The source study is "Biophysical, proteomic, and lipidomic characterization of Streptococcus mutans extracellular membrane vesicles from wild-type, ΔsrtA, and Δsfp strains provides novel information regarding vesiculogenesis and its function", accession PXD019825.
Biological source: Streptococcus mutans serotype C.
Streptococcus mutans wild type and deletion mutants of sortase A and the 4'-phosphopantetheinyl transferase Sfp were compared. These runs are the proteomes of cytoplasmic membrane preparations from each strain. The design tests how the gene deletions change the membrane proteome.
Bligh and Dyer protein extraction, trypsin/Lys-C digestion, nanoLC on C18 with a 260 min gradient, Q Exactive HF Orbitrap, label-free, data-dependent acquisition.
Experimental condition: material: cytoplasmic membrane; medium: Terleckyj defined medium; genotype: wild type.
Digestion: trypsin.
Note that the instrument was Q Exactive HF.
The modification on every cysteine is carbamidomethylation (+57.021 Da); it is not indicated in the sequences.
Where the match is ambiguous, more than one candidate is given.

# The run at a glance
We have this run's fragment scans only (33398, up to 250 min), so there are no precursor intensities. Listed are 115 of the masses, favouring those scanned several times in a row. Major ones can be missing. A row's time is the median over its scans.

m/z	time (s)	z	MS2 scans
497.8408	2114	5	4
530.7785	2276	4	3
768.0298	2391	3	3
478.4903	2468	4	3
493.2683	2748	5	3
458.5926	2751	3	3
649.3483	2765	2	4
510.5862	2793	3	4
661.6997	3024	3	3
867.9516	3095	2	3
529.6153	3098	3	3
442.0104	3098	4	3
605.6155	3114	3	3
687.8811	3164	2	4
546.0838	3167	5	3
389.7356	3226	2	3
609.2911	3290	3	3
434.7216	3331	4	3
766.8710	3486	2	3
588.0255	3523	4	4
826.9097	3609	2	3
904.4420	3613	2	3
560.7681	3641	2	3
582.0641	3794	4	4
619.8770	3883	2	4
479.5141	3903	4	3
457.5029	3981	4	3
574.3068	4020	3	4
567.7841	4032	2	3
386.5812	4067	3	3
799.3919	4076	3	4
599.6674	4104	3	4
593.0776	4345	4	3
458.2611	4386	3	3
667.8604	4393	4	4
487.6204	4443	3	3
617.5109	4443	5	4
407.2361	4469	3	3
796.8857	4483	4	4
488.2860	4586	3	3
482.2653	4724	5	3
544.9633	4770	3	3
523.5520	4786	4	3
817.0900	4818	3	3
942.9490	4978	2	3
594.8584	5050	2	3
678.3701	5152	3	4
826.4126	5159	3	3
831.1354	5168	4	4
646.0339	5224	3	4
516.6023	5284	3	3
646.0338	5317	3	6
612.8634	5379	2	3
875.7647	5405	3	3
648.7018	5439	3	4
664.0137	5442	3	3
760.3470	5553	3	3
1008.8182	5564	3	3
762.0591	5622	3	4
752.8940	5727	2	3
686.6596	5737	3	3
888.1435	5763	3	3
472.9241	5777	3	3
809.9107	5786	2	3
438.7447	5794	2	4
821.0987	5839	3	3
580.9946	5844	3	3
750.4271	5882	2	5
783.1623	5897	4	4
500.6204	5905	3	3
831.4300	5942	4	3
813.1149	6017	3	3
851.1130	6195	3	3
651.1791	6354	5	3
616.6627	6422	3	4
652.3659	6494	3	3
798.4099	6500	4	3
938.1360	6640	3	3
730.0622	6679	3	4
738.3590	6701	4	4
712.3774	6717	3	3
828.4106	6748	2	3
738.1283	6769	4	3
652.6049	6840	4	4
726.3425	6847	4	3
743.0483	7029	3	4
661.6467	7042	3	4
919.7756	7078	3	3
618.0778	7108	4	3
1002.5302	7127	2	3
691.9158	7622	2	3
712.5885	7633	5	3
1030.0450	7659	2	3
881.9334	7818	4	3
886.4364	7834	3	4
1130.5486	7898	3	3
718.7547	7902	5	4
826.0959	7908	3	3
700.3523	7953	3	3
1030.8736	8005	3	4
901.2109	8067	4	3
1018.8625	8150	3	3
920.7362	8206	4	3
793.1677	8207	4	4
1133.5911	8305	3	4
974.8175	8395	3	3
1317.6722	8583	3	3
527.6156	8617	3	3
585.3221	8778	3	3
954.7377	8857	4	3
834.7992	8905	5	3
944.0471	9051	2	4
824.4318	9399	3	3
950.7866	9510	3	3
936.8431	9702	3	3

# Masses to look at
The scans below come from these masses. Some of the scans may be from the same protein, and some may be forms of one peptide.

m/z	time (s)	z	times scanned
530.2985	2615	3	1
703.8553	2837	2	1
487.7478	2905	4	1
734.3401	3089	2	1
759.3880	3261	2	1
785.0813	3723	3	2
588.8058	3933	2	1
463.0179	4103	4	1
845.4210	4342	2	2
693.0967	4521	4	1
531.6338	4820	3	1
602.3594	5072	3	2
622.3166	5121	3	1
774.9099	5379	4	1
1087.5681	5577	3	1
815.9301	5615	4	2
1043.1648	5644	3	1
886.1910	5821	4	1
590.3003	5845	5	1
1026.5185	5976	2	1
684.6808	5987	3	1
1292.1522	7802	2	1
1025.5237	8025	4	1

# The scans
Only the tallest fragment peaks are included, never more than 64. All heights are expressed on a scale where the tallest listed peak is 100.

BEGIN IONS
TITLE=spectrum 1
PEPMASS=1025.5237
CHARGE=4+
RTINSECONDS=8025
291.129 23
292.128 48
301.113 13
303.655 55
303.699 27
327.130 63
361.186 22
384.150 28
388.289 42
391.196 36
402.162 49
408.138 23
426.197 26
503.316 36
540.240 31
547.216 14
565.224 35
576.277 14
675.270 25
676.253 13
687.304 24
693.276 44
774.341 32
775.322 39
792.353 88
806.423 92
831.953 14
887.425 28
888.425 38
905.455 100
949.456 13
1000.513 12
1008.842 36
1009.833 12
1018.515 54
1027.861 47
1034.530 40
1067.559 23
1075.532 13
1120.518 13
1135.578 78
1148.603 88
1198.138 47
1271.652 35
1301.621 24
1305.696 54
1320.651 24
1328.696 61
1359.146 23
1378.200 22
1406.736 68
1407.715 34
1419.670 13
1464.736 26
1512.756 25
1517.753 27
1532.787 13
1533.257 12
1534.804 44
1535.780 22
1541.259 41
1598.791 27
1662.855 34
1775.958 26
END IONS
Rank 1: TDGQYQVIIGPGDVNFVYDEIIKQTGLTEVSTDDLKK (99%)
Fragment matches: 292.13 internal-QY | 301.11 internal-DGQ | 327.13 internal-GPGD | 361.19 internal-VNF | 384.15 b4-H2O+ | 388.29 y3+ | 391.20 internal-YQV | 402.16 b4+ | 408.14 internal-YDE | 503.32 y4+ | 547.22 b5-H2O+ | 565.22 b5+ | 675.27 b6-H2O+ | 676.25 b6-NH3+ | 693.28 b6+ | 774.34 b7-H2O+ | 775.32 b7-NH3+ | 792.35 b7+ | 806.42 y7+ | 831.95 y15++ | 887.43 b8-H2O+ | 888.43 b8-NH3+ | 1000.51 b9-H2O+ | 1008.84 y27+++ | 1018.52 b9+ | 1027.86 y28+++ | 1034.53 y9+ | 1075.53 b10+ | 1135.58 y10+ | 1148.60 y20++ | 1198.14 y21++ | 1271.65 y22++ | 1305.70 y12+ | 1328.70 y23++ | 1378.20 y24++ | 1406.74 y13+ | 1512.76 y27++ | 1517.75 y14-NH3+ | 1532.79 y28-NH3++ | 1533.26 b28++ | 1534.80 y14+ | 1541.26 y28++ | 1662.86 y15+ | 1775.96 y16+

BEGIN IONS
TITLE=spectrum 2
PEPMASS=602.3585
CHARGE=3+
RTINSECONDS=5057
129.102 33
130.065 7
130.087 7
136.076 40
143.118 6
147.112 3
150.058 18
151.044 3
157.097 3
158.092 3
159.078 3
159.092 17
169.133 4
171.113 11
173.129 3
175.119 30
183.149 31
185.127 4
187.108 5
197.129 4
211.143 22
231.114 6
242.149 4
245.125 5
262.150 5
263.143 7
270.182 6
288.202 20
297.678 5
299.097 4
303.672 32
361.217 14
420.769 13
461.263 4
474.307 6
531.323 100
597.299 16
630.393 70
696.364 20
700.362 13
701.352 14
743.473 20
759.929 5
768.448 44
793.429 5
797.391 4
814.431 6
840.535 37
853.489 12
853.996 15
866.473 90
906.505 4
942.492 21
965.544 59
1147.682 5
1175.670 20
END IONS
Rank 1: VGLPVREDVPLVGIVSR (99%)
Fragment matches: 129.10 a2+ | 143.12 internal-GL-CO | 157.10 b2+ | 158.09 y1-NH3+ | 169.13 internal-PV-CO | 171.11 internal-GL | 175.12 y1+ | 183.15 internal-LP-CO | 187.11 internal-VS | 197.13 internal-PV | 211.14 internal-LP | 245.13 y2-NH3+ | 262.15 y2+ | 270.18 b3+ | 361.22 y3+ | 420.77 y8++ | 474.31 y4+ | 531.32 y5+ | 597.30 internal-PVRED | 630.39 y6+ | 696.36 internal-PVREDV | 743.47 y7+ | 759.93 y14-NH3++ | 768.45 y14++ | 840.54 y8+ | 853.49 y16++ | 854.00 y16++ 13C | 866.47 b8+ | 965.54 b9+ | 1147.68 a11+ | 1175.67 b11+

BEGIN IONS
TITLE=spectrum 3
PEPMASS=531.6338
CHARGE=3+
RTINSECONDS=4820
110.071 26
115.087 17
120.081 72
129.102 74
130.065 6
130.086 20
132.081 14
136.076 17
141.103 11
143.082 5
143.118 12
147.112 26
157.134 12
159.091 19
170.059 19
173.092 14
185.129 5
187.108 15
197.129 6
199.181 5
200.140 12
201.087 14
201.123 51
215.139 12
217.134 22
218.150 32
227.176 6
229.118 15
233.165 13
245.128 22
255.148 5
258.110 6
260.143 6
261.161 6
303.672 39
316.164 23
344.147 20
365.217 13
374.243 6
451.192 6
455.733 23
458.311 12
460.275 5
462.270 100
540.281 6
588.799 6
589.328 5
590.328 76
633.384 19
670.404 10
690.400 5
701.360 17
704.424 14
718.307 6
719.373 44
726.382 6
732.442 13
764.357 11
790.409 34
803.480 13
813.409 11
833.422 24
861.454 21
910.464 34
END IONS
Rank 1: MKILFVAAEGAPFAK (99%)
Fragment matches: 115.09 internal-AA-CO | 120.08 immonium F | 129.10 y1-H2O+ | 130.09 y1-NH3+ | 143.08 internal-AA | 147.11 y1+ | 173.09 internal-AE-CO | 199.18 internal-IL-CO | 200.14 y2-H2O+ | 201.09 internal-AE | 201.12 y2-NH3+ | 217.13 internal-PF-CO | 218.15 y2+ | 227.18 internal-IL | 233.17 internal-LF-CO | 245.13 internal-PF | 258.11 internal-AEG | 260.14 b2+ | 261.16 internal-LF | 316.16 internal-APF | 365.22 y3+ | 374.24 internal-ILF | 462.27 y4+ | 590.33 y6+ | 633.38 b5+ | 701.36 y7-H2O+ | 719.37 y7+ | 732.44 b6+ | 790.41 y8+ | 803.48 b7+ | 861.45 y9+
Another precursor seems to contribute: WLKELVDIDVPSHELAEK, 4+, precursor 531.04. Ions: 460.28 y4+ | 726.38 y6+ | 813.41 y7+ | 910.46 y8+

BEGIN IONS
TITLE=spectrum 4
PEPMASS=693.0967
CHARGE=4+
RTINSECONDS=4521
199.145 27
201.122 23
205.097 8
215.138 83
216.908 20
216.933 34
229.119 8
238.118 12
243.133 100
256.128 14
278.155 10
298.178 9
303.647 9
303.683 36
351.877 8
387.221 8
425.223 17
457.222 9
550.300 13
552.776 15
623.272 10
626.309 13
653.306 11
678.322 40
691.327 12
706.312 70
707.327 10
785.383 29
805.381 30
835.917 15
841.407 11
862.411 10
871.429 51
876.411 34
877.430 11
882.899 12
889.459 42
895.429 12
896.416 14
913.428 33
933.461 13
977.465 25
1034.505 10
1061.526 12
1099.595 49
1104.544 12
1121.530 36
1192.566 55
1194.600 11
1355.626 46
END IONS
Rank 1: LELGQGNNSIATTLYASSQKEHFMK via the M+2 peak (90%)
Fragment matches: 201.12 internal-SI | 215.14 a2+ | 243.13 b2+ | 278.16 y2+ | 387.22 internal-IATT | 425.22 y3+ | 678.32 y11++ | 691.33 y5+ | 785.38 y13++ | 835.92 y14++ | 862.41 y15-H2O++ | 871.43 y15++ | 895.43 b9-H2O+ | 896.42 b9-NH3+ | 913.43 b9+ | 1034.51 y8+ | 1121.53 y9+ | 1192.57 y10+ | 1355.63 y11+

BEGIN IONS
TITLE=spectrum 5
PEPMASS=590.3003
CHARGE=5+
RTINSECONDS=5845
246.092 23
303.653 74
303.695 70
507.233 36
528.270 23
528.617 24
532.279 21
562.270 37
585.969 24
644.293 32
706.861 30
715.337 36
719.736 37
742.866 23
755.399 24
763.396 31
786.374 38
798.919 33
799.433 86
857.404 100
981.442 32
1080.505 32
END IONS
Rank 1: MDYGKVASEVITAVGKDNLVAAAHCATR (90%)
Fragment matches: 507.23 y4+ | 528.27 y15+++ | 644.29 y5+ | 715.34 y6+ | 786.37 y7+ | 857.40 y8+ | 981.44 b9+ | 1080.51 b10+

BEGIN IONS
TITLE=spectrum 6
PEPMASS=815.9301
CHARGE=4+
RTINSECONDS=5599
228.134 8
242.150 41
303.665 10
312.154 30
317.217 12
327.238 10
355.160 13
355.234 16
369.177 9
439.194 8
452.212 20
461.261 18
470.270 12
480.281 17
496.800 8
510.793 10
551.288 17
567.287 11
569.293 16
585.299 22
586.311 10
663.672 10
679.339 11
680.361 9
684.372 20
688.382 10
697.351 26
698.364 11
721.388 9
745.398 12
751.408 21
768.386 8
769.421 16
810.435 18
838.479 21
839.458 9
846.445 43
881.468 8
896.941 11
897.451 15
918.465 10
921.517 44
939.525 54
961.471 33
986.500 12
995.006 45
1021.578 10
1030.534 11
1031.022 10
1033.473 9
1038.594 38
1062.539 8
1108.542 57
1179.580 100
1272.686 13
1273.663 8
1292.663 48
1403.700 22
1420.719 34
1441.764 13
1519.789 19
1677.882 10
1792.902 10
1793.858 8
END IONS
Rank 1: GIAIKPSGNTVYAPVDGTVQIAFDTGHAYGIK (99%)
Fragment matches: 228.13 internal-VQ | 242.15 b3+ | 312.15 internal-PVD | 317.22 y3+ | 327.24 a4+ | 355.23 b4+ | 369.18 internal-PVDG | 461.26 b10-H2O++ | 470.27 b10++ | 480.28 y4+ | 510.79 b11-H2O++ | 569.29 internal-PVDGTV | 663.67 y19+++ | 688.38 y6+ | 745.40 y7+ | 838.48 b9+ | 846.45 y8+ | 896.94 y17++ | 921.52 b10-H2O+ | 939.53 b10+ | 961.47 y9+ | 986.50 y19-NH3++ | 995.01 y19++ | 1030.53 y20++ | 1038.59 b11+ | 1108.54 y10+ | 1179.58 y11+ | 1272.69 b13+ | 1292.66 y12+ | 1403.70 y13-NH3+ | 1420.72 y13+ | 1519.79 y14+ | 1792.90 y17+

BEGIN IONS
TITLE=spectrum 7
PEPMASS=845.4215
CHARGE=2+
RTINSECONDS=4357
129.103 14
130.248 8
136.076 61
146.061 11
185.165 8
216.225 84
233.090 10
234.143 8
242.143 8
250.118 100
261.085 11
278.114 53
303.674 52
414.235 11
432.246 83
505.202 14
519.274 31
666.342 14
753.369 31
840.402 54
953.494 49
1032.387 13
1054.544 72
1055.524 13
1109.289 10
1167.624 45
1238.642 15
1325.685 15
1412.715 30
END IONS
Rank 1: NYSSALTISSFSPTSK (99%)
Fragment matches: 129.10 y1-H2O+ | 136.08 immonium Y | 234.14 y2+ | 250.12 a2+ | 261.09 b2-NH3+ | 278.11 b2+ | 414.24 y4-H2O+ | 432.25 y4+ | 505.20 b5-H2O+ | 519.27 y5+ | 666.34 y6+ | 753.37 y7+ | 840.40 y8+ | 953.49 y9+ | 1054.54 y10+ | 1167.62 y11+ | 1238.64 y12+ | 1325.69 y13+ | 1412.72 y14+

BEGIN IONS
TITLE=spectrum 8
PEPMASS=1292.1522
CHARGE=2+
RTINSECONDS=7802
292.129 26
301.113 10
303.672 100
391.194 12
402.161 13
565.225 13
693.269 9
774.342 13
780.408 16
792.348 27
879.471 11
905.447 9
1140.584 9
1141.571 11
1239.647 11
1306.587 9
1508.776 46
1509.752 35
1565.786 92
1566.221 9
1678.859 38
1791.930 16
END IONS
Against scan 1, the neutral mass is about 1515.78 Da lighter. Recurring here: that scan's b4+, b5+, b6+ and b7+.
Rank 1: TDGQYQVIIGPGDVNFVYDEIIK (90%)
Fragment matches: 292.13 internal-QY | 301.11 internal-DGQ | 391.19 internal-YQV | 402.16 b4+ | 565.23 b5+ | 693.27 b6+ | 774.34 b7-H2O+ | 780.41 y6+ | 792.35 b7+ | 879.47 y7+ | 905.45 b8+ | 1140.58 y9+ | 1239.65 y10+ | 1508.78 y13+ | 1565.79 y14+ | 1678.86 y15+ | 1791.93 y16+

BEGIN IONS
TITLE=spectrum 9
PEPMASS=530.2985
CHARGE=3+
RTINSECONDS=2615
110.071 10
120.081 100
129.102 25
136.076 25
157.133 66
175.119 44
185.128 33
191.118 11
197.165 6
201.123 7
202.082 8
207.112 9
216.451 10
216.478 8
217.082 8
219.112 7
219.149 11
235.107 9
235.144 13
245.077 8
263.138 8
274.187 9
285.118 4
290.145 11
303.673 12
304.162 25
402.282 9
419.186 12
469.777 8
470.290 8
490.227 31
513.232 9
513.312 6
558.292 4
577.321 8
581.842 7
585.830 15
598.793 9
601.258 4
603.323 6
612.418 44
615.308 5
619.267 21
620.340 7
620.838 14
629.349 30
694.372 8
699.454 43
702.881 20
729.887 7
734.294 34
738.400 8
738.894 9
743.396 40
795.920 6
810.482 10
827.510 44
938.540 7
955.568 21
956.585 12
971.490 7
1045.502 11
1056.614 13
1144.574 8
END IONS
Rank 1: LAFSNTQQSPIKVR (99%)
Fragment matches: 120.08 immonium F | 157.13 a2+ | 175.12 y1+ | 185.13 b2+ | 191.12 internal-AF-CO | 202.08 internal-SN | 207.11 internal-FS-CO | 219.11 internal-AF | 235.11 internal-FS | 274.19 y2+ | 402.28 y3+ | 469.78 y8-NH3++ | 577.32 y10-NH3++ | 585.83 y10++ | 612.42 y5+ | 620.34 y11-H2O++ | 620.84 y11-NH3++ | 629.35 y11++ | 694.37 y12-NH3++ | 699.45 y6+ | 702.88 y12++ | 729.89 y13-NH3++ | 738.40 y13++ | 810.48 y7-NH3+ | 827.51 y7+ | 938.54 y8-NH3+ | 955.57 y8+ | 1056.61 y9+
Another precursor seems to contribute: KIIDASDIDEAEDR, 3+, precursor 530.59. Ions: 290.15 y2+ | 419.19 y3+ | 490.23 y4+ | 619.27 y5+ | 734.29 y6+ | 743.40 b7+

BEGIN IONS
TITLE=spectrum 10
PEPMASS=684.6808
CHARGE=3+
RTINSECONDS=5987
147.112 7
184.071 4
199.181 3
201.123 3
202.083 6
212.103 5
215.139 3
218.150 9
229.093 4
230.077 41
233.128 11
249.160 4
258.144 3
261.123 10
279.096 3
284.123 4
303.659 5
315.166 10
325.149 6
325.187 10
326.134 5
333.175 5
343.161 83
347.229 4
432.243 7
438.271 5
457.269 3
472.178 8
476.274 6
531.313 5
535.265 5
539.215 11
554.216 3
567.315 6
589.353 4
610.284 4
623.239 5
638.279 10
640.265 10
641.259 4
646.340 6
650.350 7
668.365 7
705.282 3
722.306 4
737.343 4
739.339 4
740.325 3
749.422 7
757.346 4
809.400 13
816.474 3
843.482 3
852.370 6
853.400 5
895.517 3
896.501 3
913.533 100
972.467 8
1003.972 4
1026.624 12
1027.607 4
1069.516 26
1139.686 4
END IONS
Rank 1: NNNEVSVILPYYDVVDAK (99%)
Fragment matches: 147.11 y1+ | 201.12 y2-NH3+ | 218.15 y2+ | 229.09 b2+ | 315.17 y3-H2O+ | 333.18 y3+ | 432.24 y4+ | 472.18 b4+ | 531.31 y5+ | 535.27 y9++ | 539.22 internal-PYYD | 554.22 b5-NH3+ | 638.28 internal-PYYDV | 640.27 b6-H2O+ | 641.26 b6-NH3+ | 646.34 y6+ | 739.34 b7-H2O+ | 740.33 b7-NH3+ | 757.35 b7+ | 809.40 y7+ | 853.40 b8-NH3+ | 972.47 y8+ | 1069.52 y9+
Another precursor seems to contribute: NDLIPNLLETVK, 2+, precursor 684.89. Ions: 230.08 b2+ | 343.16 b3+ | 347.23 y3+ | 476.27 y4+ | 589.35 y5+ | 913.53 y8+ | 1026.62 y9+

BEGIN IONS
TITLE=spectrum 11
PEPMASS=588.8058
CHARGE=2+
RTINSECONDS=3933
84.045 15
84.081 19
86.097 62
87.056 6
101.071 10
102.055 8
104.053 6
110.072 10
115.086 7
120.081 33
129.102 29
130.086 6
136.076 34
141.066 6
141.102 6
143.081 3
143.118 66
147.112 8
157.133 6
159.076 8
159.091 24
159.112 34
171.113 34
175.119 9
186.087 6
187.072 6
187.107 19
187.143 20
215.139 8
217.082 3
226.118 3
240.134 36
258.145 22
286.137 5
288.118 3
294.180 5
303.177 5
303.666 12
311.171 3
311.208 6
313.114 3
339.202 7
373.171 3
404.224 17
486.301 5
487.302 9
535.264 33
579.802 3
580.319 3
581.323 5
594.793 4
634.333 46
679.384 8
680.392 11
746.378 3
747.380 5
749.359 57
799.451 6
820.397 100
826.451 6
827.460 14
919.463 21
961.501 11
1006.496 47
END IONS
Rank 1: GISVADVMTAGR (99%)
Fragment matches: 86.10 immonium L/I | 104.05 immonium M | 143.12 a2+ | 159.08 internal-AD-CO | 159.11 internal-SV-CO | 171.11 b2+ | 175.12 y1+ | 187.07 internal-AD | 187.11 internal-SV | 240.13 b3-H2O+ | 258.15 b3+ | 286.14 internal-VAD | 303.18 y3+ | 339.20 b4-H2O+ | 373.17 internal-SVAD | 404.22 y4+ | 535.26 y5+ | 579.80 precursor-H2O++ | 634.33 y6+ | 749.36 y7+ | 820.40 y8+ | 919.46 y9+ | 1006.50 y10+

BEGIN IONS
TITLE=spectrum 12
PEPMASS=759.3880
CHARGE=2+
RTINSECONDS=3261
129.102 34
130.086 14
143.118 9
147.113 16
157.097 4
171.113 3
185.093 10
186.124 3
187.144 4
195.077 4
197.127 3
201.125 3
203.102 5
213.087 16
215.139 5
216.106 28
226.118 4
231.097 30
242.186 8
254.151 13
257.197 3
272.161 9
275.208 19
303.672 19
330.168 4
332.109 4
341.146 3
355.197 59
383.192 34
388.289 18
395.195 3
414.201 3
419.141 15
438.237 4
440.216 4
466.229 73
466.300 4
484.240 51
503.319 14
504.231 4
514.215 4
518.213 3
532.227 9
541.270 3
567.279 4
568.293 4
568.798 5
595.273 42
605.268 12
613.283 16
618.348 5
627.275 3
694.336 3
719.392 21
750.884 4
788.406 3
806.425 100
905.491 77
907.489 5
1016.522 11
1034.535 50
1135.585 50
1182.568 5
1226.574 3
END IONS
Against scan 1, this peptide measures about 2581.30 Da lighter. Recurring here: scan 1's y3+, y4+, y7+, y9+ and y10+.
Rank 1: [Gln->pyro-Glu]-QTGLTEVSTDDLKK (99%)
Fragment matches: 129.10 y1-H2O+ | 130.09 y1-NH3+ | 143.12 internal-GL-CO | 147.11 y1+ | 171.11 internal-GL | 185.09 a2+ | 187.14 internal-LT-CO | 195.08 b2-H2O+ | 197.13 internal-LT-H2O | 203.10 internal-TE-CO | 213.09 b2+ | 215.14 internal-LT | 231.10 internal-TE | 242.19 internal-LK | 254.15 internal-TGL-H2O | 257.20 y2-H2O+ | 272.16 internal-TGL | 275.21 y2+ | 330.17 internal-TEV | 332.11 internal-TDD | 355.20 a4+ | 383.19 b4+ | 388.29 y3+ | 419.14 internal-STDD | 466.23 b5-H2O+ | 484.24 b5+ | 503.32 y4+ | 568.29 y10++ | 568.80 y10++ 13C | 595.27 b6-H2O+ | 613.28 b6+ | 618.35 y5+ | 694.34 b7-H2O+ | 719.39 y6+ | 788.41 y7-H2O+ | 806.43 y7+ | 905.49 y8+ | 1016.52 y9-H2O+ | 1034.54 y9+ | 1135.59 y10+

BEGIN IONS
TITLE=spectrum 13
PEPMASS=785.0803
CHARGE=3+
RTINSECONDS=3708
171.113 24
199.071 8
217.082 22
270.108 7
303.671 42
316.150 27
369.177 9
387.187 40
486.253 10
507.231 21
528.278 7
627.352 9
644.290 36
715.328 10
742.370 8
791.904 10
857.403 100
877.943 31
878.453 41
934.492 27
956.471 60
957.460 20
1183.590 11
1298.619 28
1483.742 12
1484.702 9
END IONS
Against scan 5, this peptide measures about 594.25 Da lighter. Recurring here: scan 5's y4+, y5+, y6+ and y8+. Moved by the same mass: that scan's b9+ to 387.19 (b4+ here), b10+ to 486.25 (b5+ here).
Rank 1: VASEVITAVGKDNLVAAAHCATR (99%)
Fragment matches: 171.11 b2+ | 199.07 internal-SE-H2O | 217.08 internal-SE | 316.15 internal-SEV | 369.18 b4-H2O+ | 387.19 b4+ | 486.25 b5+ | 507.23 y4+ | 644.29 y5+ | 715.33 y6+ | 742.37 y14++ | 791.90 y15++ | 857.40 y8+ | 877.94 y17++ | 934.49 y18++ | 956.47 y9+ | 1183.59 y11+ | 1298.62 y12+ | 1483.74 y14+

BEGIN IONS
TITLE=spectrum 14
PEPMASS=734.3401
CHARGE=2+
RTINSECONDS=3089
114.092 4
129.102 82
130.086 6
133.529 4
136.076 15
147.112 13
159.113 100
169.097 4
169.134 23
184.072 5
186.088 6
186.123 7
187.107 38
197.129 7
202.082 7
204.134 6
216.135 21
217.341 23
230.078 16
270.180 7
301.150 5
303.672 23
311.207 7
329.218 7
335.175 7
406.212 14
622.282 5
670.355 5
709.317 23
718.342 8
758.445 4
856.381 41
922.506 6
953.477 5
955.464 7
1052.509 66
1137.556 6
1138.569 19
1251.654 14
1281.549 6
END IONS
Rank 1: SVNDPVFSSEAMGK (99%)
Fragment matches: 129.10 y1-H2O+ | 130.09 y1-NH3+ | 147.11 y1+ | 159.11 a2+ | 169.10 b2-H2O+ | 169.13 internal-PV-CO | 186.12 y2-H2O+ | 187.11 b2+ | 197.13 internal-PV | 202.08 internal-ND-CO | 204.13 y2+ | 230.08 internal-ND | 301.15 b3+ | 335.18 y3+ | 406.21 y4+ | 622.28 y6+ | 709.32 y7+ | 856.38 y8+ | 955.46 y9+ | 1052.51 y10+

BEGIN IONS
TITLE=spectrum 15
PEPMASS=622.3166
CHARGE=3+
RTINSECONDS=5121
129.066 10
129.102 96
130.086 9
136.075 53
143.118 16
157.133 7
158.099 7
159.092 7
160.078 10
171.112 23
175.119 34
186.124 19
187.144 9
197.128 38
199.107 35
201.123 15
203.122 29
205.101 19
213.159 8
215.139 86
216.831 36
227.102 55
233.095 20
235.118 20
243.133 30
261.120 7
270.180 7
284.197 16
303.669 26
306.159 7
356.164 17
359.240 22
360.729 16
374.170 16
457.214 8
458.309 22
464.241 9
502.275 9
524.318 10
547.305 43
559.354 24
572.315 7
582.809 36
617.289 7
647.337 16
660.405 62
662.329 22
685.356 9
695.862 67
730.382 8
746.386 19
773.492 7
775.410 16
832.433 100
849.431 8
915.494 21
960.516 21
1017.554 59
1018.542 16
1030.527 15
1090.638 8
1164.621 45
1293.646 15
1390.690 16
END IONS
Rank 1: EIMTPEFGKGLDQIMR (99%)
Fragment matches: 143.12 internal-GL-CO | 171.11 internal-GL | 175.12 y1+ | 186.12 internal-GK | 199.11 internal-TP | 205.10 internal-MT-CO | 215.14 a2+ | 227.10 internal-PE | 233.10 internal-MT | 243.13 b2+ | 306.16 y2+ | 356.16 b3-H2O+ | 374.17 b3+ | 457.21 b4-H2O+ | 547.31 y4+ | 582.81 y10++ | 647.34 y11++ | 662.33 y5+ | 695.86 y12++ | 746.39 y13++ | 775.41 y6+ | 832.43 y7+ | 960.52 y8+ | 1017.55 y9+ | 1164.62 y10+ | 1293.65 y11+ | 1390.69 y12+

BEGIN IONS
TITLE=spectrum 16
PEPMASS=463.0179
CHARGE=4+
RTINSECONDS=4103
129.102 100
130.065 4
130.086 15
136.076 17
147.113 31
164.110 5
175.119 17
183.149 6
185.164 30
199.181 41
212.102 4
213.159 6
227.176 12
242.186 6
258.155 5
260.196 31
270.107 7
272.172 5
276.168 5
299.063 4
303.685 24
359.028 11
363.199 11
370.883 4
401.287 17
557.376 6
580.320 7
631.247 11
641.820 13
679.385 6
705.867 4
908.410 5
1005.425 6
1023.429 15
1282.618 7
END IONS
Rank 1: IIVIKPGDSFEFKDIK (90%)
Fragment matches: 129.10 y1-H2O+ | 130.09 y1-NH3+ | 147.11 y1+ | 199.18 a2+ | 227.18 b2+ | 242.19 y2-H2O+ | 260.20 y2+ | 270.11 internal-PGD | 641.82 y11++ | 705.87 y12++ | 1282.62 y11+

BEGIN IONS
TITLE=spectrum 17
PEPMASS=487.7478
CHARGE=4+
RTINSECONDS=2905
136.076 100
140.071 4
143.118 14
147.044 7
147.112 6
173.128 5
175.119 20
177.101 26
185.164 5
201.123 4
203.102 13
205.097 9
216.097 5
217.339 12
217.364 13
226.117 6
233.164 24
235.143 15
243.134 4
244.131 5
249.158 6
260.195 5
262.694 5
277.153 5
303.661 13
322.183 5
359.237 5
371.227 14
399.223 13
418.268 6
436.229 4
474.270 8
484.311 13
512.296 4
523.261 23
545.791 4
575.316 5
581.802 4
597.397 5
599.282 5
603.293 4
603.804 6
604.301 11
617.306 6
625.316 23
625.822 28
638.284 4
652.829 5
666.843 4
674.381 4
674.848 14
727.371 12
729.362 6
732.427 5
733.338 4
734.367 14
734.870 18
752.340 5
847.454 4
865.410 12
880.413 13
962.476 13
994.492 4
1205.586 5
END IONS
Rank 1: YGFIYVDKDDEGKGTLK (99%)
Fragment matches: 136.08 immonium Y | 147.11 y1+ | 201.12 y4-NH3++ | 260.20 y2+ | 418.27 y4+ | 545.79 y10++ | 603.29 y11++ | 652.83 y12++ | 732.43 y7+ | 734.37 y13++ | 734.87 y13++ 13C | 847.45 y8+ | 962.48 y9+ | 1205.59 y11+

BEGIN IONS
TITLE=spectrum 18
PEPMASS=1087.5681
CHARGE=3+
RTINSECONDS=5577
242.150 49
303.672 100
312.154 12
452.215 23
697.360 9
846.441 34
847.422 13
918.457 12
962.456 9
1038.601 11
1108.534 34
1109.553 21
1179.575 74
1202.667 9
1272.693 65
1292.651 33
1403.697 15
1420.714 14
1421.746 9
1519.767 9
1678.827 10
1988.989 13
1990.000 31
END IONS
Same neutral mass as scan 6, at another charge and at about the same time. Shared peaks include scan 6's b11+, b13+, y8+, y10+, y11+, y12+, y13+ and y14+.
Rank 1: GIAIKPSGNTVYAPVDGTVQIAFDTGHAYGIK (90%)
Fragment matches: 242.15 b3+ | 312.15 internal-PVD | 846.44 y8+ | 1038.60 b11+ | 1108.53 y10+ | 1179.58 y11+ | 1272.69 b13+ | 1292.65 y12+ | 1403.70 y13-NH3+ | 1420.71 y13+ | 1519.77 y14+ | 1988.99 y19+ | 1990.00 y19+ 13C

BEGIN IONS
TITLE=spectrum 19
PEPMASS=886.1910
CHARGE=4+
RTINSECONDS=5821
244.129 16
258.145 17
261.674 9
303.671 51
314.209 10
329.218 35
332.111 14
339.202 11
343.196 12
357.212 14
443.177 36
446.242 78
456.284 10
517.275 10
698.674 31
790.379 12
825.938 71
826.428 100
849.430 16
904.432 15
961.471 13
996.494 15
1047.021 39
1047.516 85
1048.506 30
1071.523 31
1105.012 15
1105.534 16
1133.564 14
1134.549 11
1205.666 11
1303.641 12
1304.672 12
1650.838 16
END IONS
Rank 1: LSGVVNGIDTDLFDPETDPHLAVHFSKDDLSGK via the M+3 peak (85%); LSGVVN[Deamidated]GIDTDLFDPETDPHLAVHFSKDDLSGK via the M+2 peak (5%)
Deamidation and a 13C precursor both add about 1 Da.
Fragment matches (best match): 244.13 internal-SGV | 258.15 b3+ | 329.22 a4+ | 332.11 internal-DTD | 339.20 b4-H2O+ | 343.20 internal-SGVV | 357.21 b4+ | 443.18 internal-DPET | 456.28 b5+ | 825.94 y15++ | 849.43 y8+ | 996.49 y9+ | 1047.02 y19++ | 1047.52 y19++ 13C | 1071.52 b11+ | 1133.56 y10+ | 1303.64 y12+ | 1650.84 y15+

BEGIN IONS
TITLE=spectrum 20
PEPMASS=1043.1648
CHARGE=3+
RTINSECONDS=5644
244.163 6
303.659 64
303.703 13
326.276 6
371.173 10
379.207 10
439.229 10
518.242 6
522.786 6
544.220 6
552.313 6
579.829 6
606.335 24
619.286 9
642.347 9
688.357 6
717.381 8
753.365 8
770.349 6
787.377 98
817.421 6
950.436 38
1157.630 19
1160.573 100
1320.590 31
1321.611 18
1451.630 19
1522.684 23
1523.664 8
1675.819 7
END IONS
Rank 1: IGHAINPNLNIGCMVAMCPIYPATCNPK via the M+1 peak (99%)
Fragment matches: 244.16 y2+ | 371.17 internal-CPI | 379.21 b4+ | 439.23 internal-INPN | 518.24 y4+ | 522.79 b10++ | 544.22 internal-PATCN | 552.31 internal-PNLNI | 606.34 b6+ | 619.29 y5+ | 753.37 b14++ | 770.35 y7-NH3+ | 787.38 y7+ | 817.42 b8+ | 950.44 y8+ | 1157.63 b11+ | 1160.57 y10+ | 1320.59 y11+ | 1451.63 y12+ | 1522.68 y13+ | 1675.82 b16+

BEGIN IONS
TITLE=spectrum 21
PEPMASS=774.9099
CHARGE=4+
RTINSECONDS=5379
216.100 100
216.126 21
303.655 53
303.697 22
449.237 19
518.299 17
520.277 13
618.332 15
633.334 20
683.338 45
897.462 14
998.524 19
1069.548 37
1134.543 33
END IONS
Rank 1: FEKLDIQKLELGQGNNSIATTLYASSQK (90%)
Fragment matches: 216.10 internal-SQ | 449.24 y4+ | 518.30 b4+ | 520.28 y5+ | 633.33 b5+ | 683.34 y6+ | 897.46 y8+ | 998.52 y9+ | 1069.55 y10+

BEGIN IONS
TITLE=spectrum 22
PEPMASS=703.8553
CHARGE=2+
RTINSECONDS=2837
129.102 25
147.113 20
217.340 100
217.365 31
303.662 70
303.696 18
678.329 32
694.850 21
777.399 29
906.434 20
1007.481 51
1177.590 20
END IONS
Rank 1: QTGLTEVSTDDLK (99%)
Fragment matches: 129.10 y1-H2O+ | 147.11 y1+ | 678.33 y6+ | 694.85 precursor-H2O++ | 777.40 y7+ | 906.43 y8+ | 1007.48 y9+ | 1177.59 y11+

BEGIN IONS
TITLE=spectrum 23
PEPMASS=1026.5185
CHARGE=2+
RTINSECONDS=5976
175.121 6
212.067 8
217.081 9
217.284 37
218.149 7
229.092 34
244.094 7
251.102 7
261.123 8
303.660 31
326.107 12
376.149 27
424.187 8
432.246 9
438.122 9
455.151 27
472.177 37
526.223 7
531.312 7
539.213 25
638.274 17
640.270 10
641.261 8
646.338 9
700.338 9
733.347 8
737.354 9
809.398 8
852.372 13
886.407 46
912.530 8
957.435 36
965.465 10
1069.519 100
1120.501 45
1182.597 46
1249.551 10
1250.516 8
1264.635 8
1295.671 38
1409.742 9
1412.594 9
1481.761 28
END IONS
Same neutral mass as scan 10, at another charge and at about the same time. The peaks in common include scan 10's b2+, b4+, y2+, y4+, y5+, y6+, y7+ and y9+.
Rank 1: NNNEVSVILPYYDVVDAK (99%)
Fragment matches: 212.07 b2-NH3+ | 218.15 y2+ | 229.09 b2+ | 244.09 internal-NE | 261.12 internal-PY | 326.11 b3-NH3+ | 424.19 internal-PYY | 432.25 y4+ | 455.15 b4-NH3+ | 472.18 b4+ | 531.31 y5+ | 539.21 internal-PYYD | 640.27 b6-H2O+ | 646.34 y6+ | 737.35 internal-PYYDVV | 809.40 y7+ | 1069.52 y9+ | 1182.60 y10+ | 1295.67 y11+

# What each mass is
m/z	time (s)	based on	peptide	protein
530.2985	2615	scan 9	LAFSNTQQSPIKVR	ABC3 transporter permease C-terminal domain-containing protein (Q8DTH6)
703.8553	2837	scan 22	QTGLTEVSTDDLK	scrA
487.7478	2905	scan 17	YGFIYVDKDDEGKGTLK	6-phospho-beta-glucosidase (A0AAX1K2V6)
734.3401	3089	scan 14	SVNDPVFSSEAMGK	scrA
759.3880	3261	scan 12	[Gln->pyro-Glu]-QTGLTEVSTDDLKK	scrA
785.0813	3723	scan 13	VASEVITAVGKDNLVAAAHCATR	scrA
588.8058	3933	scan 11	GISVADVMTAGR	6-phospho-beta-glucosidase (A0AAX1K2V6)
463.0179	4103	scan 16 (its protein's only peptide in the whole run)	IIVIKPGDSFEFKDIK	ulaG (rests on one peptide)
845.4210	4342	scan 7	NYSSALTISSFSPTSK	ABC3 transporter permease C-terminal domain-containing protein (Q8DTH6)
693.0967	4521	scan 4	LELGQGNNSIATTLYASSQKEHFMK via the M+2 peak	ABC3 transporter permease C-terminal domain-containing protein (Q8DTH6)
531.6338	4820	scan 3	MKILFVAAEGAPFAK	glgA
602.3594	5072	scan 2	VGLPVREDVPLVGIVSR	glgA
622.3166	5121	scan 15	EIMTPEFGKGLDQIMR	glgA
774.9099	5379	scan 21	FEKLDIQKLELGQGNNSIATTLYASSQK	ABC3 transporter permease C-terminal domain-containing protein (Q8DTH6)
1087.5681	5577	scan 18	GIAIKPSGNTVYAPVDGTVQIAFDTGHAYGIK	scrA
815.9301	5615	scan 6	GIAIKPSGNTVYAPVDGTVQIAFDTGHAYGIK	scrA
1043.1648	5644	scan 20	IGHAINPNLNIGCMVAMCPIYPATCNPK via the M+1 peak	6-phospho-beta-glucosidase (A0AAX1K2V6)
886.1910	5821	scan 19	LSGVVNGIDTDLFDPETDPHLAVHFSKDDLSGK via the M+3 peak	glgA
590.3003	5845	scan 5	MDYGKVASEVITAVGKDNLVAAAHCATR	a variant or close relative of scrA
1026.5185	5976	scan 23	NNNEVSVILPYYDVVDAK	glgA
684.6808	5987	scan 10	NNNEVSVILPYYDVVDAK	glgA
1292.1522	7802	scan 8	TDGQYQVIIGPGDVNFVYDEIIK	scrA
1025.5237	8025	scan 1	TDGQYQVIIGPGDVNFVYDEIIKQTGLTEVSTDDLKK	scrA

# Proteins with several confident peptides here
- Scans 1, 5, 6, 8, 12, 13, 14, 18 and 22: 8 peptides of PTS system sucrose-specific EIIBCA component (scrA, P12655) or of its close relatives.
- Scans 2, 3, 10, 15, 19 and 23: 5 peptides of Glycogen synthase (glgA, Q8CWX0). These scans cover residues 1-15, 33-50, 221-236, 242-274 and 285-301 of its 476 residues.
- Scans 4, 7, 9 and 21: 4 peptides of ABC3 transporter permease C-terminal domain-containing protein (SMU_1365c, Q8DTH6). These scans cover residues 99-114, 491-523 and 559-572 of its 781 residues.
- Scans 11, 17 and 20: 3 peptides of 6-phospho-beta-glucosidase (IGS65_000735, A0AAX1K2V6). These scans cover residues 29-40, 224-251 and 440-456 of its 477 residues.